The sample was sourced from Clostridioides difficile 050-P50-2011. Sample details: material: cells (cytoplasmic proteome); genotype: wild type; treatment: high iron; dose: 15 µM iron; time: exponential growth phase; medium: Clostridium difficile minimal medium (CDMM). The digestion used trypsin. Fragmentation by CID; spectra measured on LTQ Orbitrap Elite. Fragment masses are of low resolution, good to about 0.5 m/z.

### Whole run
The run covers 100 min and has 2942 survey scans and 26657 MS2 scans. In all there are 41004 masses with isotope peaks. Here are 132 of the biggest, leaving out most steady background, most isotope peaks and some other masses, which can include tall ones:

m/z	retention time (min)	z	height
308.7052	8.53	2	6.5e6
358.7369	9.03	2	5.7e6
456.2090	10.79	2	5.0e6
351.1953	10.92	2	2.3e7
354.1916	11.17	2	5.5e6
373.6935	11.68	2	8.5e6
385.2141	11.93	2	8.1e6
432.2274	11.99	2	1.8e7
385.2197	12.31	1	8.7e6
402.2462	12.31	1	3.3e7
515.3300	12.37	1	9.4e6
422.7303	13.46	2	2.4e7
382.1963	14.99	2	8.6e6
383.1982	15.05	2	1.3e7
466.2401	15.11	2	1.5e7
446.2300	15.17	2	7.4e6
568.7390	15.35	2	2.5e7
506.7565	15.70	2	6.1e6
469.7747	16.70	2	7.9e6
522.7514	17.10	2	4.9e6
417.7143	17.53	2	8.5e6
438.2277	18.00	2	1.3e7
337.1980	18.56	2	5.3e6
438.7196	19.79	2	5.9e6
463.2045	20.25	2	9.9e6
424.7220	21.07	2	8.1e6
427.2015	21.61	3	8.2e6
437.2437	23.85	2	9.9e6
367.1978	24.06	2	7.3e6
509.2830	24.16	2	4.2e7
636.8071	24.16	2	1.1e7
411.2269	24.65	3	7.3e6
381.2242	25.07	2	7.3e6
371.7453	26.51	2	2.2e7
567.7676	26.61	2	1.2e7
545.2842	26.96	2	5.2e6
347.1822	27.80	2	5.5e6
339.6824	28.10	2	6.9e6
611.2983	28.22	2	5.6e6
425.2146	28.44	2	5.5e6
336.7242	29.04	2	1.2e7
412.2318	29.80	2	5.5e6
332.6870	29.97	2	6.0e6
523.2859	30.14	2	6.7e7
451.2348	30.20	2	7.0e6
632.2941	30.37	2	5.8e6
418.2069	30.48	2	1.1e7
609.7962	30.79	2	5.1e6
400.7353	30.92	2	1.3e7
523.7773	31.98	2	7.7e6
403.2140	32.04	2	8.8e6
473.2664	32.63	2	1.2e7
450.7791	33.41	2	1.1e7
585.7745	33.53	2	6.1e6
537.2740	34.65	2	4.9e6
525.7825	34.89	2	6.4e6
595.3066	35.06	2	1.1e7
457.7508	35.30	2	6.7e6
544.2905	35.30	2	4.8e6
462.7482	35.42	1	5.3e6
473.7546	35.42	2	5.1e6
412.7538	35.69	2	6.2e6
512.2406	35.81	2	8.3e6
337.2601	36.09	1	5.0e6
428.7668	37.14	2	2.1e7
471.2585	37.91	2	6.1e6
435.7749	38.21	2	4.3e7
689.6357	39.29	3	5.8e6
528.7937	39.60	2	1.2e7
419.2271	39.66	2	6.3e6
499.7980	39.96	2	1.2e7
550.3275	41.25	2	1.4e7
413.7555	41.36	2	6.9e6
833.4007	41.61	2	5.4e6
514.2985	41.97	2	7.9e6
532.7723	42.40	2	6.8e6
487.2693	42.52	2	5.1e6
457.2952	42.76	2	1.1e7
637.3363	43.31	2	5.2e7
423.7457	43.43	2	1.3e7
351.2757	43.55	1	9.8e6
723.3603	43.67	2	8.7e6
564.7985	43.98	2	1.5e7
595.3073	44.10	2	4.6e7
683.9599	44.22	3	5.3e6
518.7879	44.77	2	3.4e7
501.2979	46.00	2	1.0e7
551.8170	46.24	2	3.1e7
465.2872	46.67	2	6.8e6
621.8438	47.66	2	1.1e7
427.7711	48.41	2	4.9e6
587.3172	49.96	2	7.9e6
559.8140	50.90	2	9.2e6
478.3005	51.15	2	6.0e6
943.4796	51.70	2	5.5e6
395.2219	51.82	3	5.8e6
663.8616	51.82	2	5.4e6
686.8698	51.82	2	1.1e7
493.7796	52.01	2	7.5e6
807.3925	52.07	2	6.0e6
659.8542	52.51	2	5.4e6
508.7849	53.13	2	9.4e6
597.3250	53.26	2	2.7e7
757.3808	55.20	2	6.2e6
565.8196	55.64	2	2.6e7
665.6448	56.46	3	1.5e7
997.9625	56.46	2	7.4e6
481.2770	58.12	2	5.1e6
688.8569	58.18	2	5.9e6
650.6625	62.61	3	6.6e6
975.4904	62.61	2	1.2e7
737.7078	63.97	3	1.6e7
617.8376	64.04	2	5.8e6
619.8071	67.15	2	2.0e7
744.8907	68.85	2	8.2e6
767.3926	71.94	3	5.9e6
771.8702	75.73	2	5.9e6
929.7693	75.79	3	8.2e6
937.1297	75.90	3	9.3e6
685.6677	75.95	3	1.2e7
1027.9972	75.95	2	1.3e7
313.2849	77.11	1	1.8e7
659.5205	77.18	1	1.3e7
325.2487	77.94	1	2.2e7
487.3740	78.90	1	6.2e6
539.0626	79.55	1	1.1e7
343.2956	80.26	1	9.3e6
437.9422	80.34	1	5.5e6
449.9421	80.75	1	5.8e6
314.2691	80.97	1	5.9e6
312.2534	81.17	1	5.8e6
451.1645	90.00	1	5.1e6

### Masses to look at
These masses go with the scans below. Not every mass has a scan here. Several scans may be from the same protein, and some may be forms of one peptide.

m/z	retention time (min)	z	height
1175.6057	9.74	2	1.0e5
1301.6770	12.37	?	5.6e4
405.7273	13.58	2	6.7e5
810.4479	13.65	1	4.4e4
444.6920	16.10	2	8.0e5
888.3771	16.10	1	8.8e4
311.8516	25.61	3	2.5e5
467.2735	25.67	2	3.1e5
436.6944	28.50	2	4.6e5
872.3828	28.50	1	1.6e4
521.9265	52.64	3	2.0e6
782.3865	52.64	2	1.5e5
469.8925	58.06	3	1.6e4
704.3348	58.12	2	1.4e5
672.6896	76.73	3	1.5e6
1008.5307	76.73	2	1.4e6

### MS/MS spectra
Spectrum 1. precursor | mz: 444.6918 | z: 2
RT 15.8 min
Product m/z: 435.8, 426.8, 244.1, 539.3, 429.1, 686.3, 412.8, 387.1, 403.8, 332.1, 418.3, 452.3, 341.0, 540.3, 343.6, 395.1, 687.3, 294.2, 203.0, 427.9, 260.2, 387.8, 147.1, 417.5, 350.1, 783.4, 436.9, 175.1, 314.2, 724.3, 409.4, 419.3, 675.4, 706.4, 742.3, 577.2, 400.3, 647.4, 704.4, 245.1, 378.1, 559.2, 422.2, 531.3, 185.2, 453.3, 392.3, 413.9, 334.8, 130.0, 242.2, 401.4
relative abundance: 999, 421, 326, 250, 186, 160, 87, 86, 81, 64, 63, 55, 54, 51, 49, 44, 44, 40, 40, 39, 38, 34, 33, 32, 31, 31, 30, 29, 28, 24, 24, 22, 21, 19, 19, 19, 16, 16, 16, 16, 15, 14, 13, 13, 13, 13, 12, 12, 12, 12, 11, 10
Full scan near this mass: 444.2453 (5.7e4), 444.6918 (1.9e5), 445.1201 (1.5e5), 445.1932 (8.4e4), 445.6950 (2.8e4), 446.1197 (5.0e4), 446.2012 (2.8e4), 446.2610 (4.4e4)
Marked peaks: 147.1 (y1), 175.1 (a2), 203.0 (b2), 294.2 (y2), 332.1 (b3-H2O), 343.6 (y6^2), 350.1 (b3), 387.1 (y7^2), 395.1 (y3), 435.8 (prec-H2O^2), 452.3 (y4), 453.3 (y4 M+1), 539.3 (y5), 540.3 (y5 M+1), 686.3 (y6), 687.3 (y6 M+1), 724.3 (b7-H2O), 742.3 (b7)
Putative peptide: DSM[Oxidation]SGTFK
Confidence: near certain
Also possible: none close

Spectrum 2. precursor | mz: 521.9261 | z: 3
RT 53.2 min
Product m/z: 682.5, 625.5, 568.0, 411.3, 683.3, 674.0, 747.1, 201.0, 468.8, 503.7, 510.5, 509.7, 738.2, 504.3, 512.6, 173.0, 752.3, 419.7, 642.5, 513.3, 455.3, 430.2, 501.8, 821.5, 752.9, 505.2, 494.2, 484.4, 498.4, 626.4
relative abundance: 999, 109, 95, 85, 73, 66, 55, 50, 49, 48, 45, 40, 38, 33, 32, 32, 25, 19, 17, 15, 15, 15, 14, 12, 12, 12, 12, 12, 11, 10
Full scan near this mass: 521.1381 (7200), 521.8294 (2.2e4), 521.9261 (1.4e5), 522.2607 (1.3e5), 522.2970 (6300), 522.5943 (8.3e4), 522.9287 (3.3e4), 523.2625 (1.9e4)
Marked peaks: 173.0 (a2), 201.0 (b2), 411.3 (y6^2), 468.8 (y7^2), 510.5 (b9^2), 568.0 (y9^2), 625.5 (y10^2), 682.5 (y11^2), 747.1 (y12^2), 821.5 (y6)
Putative peptide: AENDVVDFEELKR
Confidence: near certain
Also possible: none close

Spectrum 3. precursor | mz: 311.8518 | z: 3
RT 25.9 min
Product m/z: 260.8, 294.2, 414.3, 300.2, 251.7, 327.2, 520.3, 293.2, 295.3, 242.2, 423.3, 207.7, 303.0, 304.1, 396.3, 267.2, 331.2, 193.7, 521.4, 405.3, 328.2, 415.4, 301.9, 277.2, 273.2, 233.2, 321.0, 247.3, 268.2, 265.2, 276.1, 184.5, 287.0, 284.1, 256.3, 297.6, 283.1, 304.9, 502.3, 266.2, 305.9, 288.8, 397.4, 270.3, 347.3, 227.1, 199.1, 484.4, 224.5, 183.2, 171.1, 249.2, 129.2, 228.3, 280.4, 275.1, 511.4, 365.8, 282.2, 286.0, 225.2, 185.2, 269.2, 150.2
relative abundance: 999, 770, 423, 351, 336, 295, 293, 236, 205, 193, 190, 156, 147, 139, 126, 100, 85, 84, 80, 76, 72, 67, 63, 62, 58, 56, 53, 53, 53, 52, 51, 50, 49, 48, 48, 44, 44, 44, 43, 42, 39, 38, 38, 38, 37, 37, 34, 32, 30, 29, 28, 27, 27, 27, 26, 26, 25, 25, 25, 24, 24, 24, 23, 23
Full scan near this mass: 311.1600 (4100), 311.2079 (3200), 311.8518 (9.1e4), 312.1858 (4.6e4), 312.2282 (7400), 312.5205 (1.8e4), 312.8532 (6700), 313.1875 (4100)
Marked peaks: 207.7 (b4^2), 251.7 (y4-H2O^2), 260.8 (y4^2), 294.2 (y2), 327.2 (b3), 396.3 (b4-H2O), 397.4 (b4-H2O M+1), 414.3 (b4), 415.4 (b4 M+1), 423.3 (y3), 511.4 (b5), 520.3 (y4), 521.4 (y4 M+1)
Putative peptide: KVVSPEFK
Confidence: near certain
Also possible: none close

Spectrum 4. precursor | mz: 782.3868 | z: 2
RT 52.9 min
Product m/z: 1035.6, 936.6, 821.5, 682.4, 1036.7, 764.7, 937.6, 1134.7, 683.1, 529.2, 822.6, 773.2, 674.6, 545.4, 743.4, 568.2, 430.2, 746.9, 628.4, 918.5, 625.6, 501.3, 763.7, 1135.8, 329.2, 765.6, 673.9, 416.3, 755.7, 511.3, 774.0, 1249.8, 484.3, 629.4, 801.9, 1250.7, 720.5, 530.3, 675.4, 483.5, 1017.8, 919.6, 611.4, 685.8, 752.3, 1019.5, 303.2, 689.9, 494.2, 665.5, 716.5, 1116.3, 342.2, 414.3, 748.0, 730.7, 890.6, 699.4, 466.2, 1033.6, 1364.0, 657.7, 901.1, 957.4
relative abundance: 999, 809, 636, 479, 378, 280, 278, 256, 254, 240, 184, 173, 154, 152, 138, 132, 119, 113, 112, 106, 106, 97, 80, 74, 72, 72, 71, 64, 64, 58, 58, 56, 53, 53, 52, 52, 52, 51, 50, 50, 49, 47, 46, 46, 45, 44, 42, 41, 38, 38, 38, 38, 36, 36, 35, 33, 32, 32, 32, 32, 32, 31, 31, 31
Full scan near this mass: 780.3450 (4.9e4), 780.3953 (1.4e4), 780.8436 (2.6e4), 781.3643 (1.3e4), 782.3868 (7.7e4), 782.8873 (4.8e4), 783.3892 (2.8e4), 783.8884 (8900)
Same neutral mass as scan 2, in a different charge state and at about the same time. Recurring here: that scan's y6, y9^2, y10^2, y11^2 and y12^2.
Marked peaks: 303.2 (y2), 416.3 (y3), 430.2 (b4), 501.3 (a5), 511.3 (b5-H2O), 529.2 (b5), 530.3 (b5 M+1), 545.4 (y4), 568.2 (y9^2), 611.4 (b6-NH3), 625.6 (y10^2), 628.4 (b6), 629.4 (b6 M+1), 674.6 (y5), 675.4 (y5 M+1), 682.4 (y11^2), 743.4 (b7), 746.9 (y12^2), 773.2 (prec-H2O^2), 821.5 (y6), 822.6 (y6 M+1), 890.6 (b8), 918.5 (y7-H2O), 936.6 (y7), 937.6 (y7 M+1), 1019.5 (b9), 1035.6 (y8), 1036.7 (y8 M+1), 1134.7 (y9), 1135.8 (y9 M+1), 1249.8 (y10), 1250.7 (y10 M+1)
Putative peptide: AENDVVDFEELKR
Confidence: near certain
Also possible: none close

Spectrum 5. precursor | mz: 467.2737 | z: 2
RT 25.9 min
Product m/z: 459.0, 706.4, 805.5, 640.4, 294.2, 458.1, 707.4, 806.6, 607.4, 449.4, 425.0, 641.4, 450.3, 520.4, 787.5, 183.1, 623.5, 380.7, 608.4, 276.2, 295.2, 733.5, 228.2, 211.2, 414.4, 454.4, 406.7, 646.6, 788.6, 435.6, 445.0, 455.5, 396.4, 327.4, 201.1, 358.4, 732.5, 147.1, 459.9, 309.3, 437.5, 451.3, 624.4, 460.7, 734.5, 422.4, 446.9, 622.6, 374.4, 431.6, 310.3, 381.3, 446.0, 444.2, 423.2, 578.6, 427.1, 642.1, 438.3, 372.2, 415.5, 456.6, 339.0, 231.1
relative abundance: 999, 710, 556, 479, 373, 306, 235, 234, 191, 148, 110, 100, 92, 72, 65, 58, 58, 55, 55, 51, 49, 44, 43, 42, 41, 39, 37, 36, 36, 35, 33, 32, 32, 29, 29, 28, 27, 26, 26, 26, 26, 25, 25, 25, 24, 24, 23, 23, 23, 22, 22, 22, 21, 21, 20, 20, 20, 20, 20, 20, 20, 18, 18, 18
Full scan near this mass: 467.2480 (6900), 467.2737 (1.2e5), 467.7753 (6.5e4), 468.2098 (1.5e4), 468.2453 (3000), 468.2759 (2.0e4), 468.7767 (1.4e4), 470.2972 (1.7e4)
The same neutral mass as scan 3, in a different charge state and at about the same time. Shared peaks include that scan's b3, b4, y2 and y4.
Marked peaks: 147.1 (y1), 211.2 (b2-NH3), 228.2 (b2), 294.2 (y2), 309.3 (b3-H2O), 327.4 (b3), 396.4 (b4-H2O), 414.4 (b4), 458.1 (prec-H2O^2), 520.4 (y4), 607.4 (y5), 608.4 (y5 M+1), 623.5 (b6-NH3), 624.4 (b6-NH3 M+1), 640.4 (b6), 641.4 (b6 M+1), 706.4 (y6), 707.4 (y6 M+1), 805.5 (y7), 806.6 (y7 M+1)
Putative peptide: KVVSPEFK
Confidence: near certain
Also possible: none close

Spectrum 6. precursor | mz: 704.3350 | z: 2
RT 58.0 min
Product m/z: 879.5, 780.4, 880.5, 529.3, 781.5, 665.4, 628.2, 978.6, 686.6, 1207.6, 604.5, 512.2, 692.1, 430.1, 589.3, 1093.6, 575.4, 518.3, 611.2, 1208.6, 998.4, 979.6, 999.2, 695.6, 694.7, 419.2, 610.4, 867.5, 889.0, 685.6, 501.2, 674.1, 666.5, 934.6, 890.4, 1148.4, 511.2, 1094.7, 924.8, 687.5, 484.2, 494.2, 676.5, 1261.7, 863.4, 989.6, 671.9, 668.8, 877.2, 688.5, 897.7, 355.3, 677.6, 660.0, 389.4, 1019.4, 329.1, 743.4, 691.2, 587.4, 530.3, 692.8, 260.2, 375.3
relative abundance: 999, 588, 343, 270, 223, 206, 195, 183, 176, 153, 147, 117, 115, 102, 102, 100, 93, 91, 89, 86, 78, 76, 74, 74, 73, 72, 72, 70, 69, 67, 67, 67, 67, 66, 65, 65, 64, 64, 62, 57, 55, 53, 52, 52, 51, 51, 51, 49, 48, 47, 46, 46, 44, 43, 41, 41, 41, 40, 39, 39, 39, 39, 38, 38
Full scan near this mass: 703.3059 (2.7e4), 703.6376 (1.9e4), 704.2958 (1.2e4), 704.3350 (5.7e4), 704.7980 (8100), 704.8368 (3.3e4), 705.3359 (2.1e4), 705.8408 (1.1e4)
Against scan 2, the neutral mass is about 156.10 Da lighter. Shifted by that mass, divided by the ion's charge: scan 2's y6 to 665.4 (y5 here), y11^2 to 604.5 (y10^2 here), y12^2 to 668.8 (y11^2 here).
Marked peaks: 260.2 (y2), 389.4 (y3), 430.1 (b4), 511.2 (b5-H2O), 512.2 (b5-NH3), 518.3 (y4), 529.3 (b5), 530.3 (b5 M+1), 604.5 (y10^2), 610.4 (b6-H2O), 611.2 (b6-NH3), 628.2 (b6), 665.4 (y5), 666.5 (y5 M+1), 668.8 (y11^2), 743.4 (b7), 780.4 (y6), 781.5 (y6 M+1), 879.5 (y7), 880.5 (y7 M+1), 890.4 (b8), 978.6 (y8), 979.6 (y8 M+1), 1019.4 (b9), 1093.6 (y9), 1094.7 (y9 M+1), 1148.4 (b10), 1207.6 (y10), 1208.6 (y10 M+1), 1261.7 (b11)
Putative peptide: AENDVVDFEELK
Confidence: near certain
Also possible: none close

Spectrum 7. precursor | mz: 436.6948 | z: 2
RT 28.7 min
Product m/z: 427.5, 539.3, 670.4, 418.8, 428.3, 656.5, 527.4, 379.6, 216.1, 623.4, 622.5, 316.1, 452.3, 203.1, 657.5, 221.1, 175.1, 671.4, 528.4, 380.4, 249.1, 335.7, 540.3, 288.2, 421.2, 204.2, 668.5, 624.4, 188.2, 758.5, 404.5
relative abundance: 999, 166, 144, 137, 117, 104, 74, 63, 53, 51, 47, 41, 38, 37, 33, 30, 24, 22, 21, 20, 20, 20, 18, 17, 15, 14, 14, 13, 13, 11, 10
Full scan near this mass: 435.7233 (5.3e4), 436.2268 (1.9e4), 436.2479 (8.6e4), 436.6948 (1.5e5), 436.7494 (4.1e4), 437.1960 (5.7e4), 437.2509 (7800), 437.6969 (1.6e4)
Against scan 1, this peptide measures about 15.99 Da lighter. Recurring here: scan 1's b2, y4 and y5. Moved by the same mass: that scan's y6 to 670.4.
Marked peaks: 175.1 (a2), 203.1 (b2), 316.1 (b3-H2O), 421.2 (b4), 427.5 (prec-H2O^2), 452.3 (y4), 539.3 (y5), 540.3 (y5 M+1), 670.4 (y6), 671.4 (y6 M+1)
Putative peptide: DSMSGTFK
Confidence: near certain
Also possible: none close

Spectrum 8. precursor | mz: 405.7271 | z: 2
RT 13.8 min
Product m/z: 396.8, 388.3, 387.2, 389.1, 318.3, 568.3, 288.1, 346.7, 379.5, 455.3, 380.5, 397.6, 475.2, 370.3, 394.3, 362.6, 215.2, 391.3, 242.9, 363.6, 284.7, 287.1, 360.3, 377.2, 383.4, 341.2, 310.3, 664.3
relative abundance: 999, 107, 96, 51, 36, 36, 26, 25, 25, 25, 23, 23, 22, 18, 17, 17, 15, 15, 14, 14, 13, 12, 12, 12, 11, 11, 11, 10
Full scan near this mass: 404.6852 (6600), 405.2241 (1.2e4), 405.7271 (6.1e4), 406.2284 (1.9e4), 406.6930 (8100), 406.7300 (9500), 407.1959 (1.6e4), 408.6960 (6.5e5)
Marked peaks: 318.3 (y3), 396.8 (prec-H2O^2), 455.3 (y4), 475.2 (b4-H2O), 568.3 (y5)
Putative peptide: ELIHGNK
Confidence: near certain
Also possible: none close

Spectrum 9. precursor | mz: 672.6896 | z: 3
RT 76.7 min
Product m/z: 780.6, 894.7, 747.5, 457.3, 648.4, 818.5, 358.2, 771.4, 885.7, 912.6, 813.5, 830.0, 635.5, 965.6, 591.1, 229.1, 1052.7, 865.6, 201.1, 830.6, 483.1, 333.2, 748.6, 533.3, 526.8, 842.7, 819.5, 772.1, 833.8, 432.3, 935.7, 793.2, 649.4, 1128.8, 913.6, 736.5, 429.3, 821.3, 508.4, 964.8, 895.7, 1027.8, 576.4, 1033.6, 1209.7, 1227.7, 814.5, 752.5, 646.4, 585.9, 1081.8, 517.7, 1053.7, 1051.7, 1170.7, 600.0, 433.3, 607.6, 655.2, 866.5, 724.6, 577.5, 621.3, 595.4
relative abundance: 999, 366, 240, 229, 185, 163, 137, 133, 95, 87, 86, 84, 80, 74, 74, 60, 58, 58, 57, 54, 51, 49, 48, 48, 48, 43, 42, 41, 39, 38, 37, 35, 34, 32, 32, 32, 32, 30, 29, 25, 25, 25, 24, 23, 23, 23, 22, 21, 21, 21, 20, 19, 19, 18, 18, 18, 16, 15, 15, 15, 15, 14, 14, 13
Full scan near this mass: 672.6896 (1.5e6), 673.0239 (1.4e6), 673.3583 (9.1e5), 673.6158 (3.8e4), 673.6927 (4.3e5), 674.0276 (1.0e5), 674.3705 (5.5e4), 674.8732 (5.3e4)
Marked peaks: 229.1 (b2), 333.2 (y3), 358.2 (b3), 432.3 (y4), 457.3 (b4), 533.3 (y5), 576.4 (y11^2), 635.5 (b12^2), 648.4 (y6), 649.4 (y6 M+1), 747.5 (y7), 748.6 (y7 M+1), 752.5 (b7), 771.4 (y15-H2O^2), 780.6 (y15^2), 818.5 (y8), 819.5 (y8 M+1), 830.0 (y16^2), 842.7 (b16^2), 865.6 (b8), 866.5 (b8 M+1), 885.7 (y17-H2O^2), 894.7 (y17^2), 935.7 (b18^2), 965.6 (y9), 1033.6 (b10-H2O), 1051.7 (b10), 1052.7 (y10), 1053.7 (y10 M+1)
Putative peptide: DIEVPPTLVSFAVDTVDAK
Confidence: near certain
Also possible: none close

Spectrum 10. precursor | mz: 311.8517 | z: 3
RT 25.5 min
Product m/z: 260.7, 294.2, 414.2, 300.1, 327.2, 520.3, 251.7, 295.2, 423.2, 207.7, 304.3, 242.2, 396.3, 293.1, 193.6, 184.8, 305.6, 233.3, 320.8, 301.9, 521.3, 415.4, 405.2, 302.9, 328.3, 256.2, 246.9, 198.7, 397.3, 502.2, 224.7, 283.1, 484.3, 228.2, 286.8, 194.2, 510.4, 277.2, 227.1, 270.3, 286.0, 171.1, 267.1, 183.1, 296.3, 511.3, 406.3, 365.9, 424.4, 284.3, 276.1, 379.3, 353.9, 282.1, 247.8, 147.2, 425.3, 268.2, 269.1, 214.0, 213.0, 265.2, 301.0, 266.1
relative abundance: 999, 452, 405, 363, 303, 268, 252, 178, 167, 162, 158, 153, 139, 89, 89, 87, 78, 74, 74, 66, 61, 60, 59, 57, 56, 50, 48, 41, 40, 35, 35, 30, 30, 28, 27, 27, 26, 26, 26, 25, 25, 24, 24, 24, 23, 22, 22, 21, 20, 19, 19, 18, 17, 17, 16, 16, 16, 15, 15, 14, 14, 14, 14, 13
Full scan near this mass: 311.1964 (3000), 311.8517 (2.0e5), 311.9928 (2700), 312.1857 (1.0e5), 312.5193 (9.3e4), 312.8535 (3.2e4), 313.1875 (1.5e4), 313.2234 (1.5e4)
Same precursor as scan 3 and at about the same time. Recurring here: that scan's b3, b4, b4^2, y2, y3, y4 and y4^2.
Marked peaks: 207.7 (b4^2), 228.2 (b2), 251.7 (y4-H2O^2), 260.7 (y4^2), 294.2 (y2), 304.3 (y5^2), 327.2 (b3), 405.2 (y3-H2O), 406.3 (y3-H2O M+1), 414.2 (b4), 415.4 (b4 M+1), 423.2 (y3), 424.4 (y3 M+1), 520.3 (y4), 521.3 (y4 M+1)
Putative peptide: KVVSPEFK
Confidence: near certain
Also possible: none close

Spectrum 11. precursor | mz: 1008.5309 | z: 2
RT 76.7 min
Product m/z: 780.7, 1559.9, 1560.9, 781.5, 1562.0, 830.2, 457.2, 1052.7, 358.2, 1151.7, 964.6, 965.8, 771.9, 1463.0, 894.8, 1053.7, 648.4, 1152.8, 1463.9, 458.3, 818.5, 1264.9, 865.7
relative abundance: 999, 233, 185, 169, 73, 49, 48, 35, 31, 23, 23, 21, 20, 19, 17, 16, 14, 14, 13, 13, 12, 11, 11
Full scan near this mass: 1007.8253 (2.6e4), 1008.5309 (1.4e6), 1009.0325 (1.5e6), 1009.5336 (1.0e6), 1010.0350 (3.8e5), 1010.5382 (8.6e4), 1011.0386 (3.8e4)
The same neutral mass as scan 9, at another charge and at about the same time. The peaks in common include scan 9's b3, b4, b8, y6, y8, y10, y15^2 and y16^2.
Marked peaks: 358.2 (b3), 457.2 (b4), 458.3 (b4 M+1), 648.4 (y6), 780.7 (y15^2), 818.5 (y8), 830.2 (y16^2), 865.7 (b8), 964.6 (b9), 1052.7 (y10), 1053.7 (y10 M+1), 1151.7 (y11), 1152.8 (y11 M+1), 1559.9 (y15), 1560.9 (y15 M+1)
Putative peptide: DIEVPPTLVSFAVDTVDAK
Confidence: near certain
Also possible: none close

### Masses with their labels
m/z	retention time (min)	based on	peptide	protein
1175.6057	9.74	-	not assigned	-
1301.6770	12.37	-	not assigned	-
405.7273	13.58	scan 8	ELIHGNK	purL
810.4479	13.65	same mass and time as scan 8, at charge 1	ELIHGNK	purL
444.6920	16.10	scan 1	DSM[Oxidation]SGTFK	purL
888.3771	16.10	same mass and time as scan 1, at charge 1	DSM[Oxidation]SGTFK	purL
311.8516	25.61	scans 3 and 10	KVVSPEFK	purL
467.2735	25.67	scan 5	KVVSPEFK	purL
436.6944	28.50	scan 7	DSMSGTFK	purL
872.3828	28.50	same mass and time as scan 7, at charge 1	DSMSGTFK	purL
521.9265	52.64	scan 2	AENDVVDFEELKR	purL
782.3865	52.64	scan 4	AENDVVDFEELKR	purL
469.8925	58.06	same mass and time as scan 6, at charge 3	AENDVVDFEELK	purL
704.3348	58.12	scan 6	AENDVVDFEELK	purL
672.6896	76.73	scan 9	DIEVPPTLVSFAVDTVDAK	purL
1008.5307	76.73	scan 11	DIEVPPTLVSFAVDTVDAK	purL

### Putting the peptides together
- Scans 1, 2, 3, 4, 5, 6, 7, 8, 9, 10 and 11: 6 peptides of Phosphoribosylformylglycinamidine synthase (purL, Q18CW3). These scans cover residues 797-831, 845-857 and 864-870 of its 1268 residues.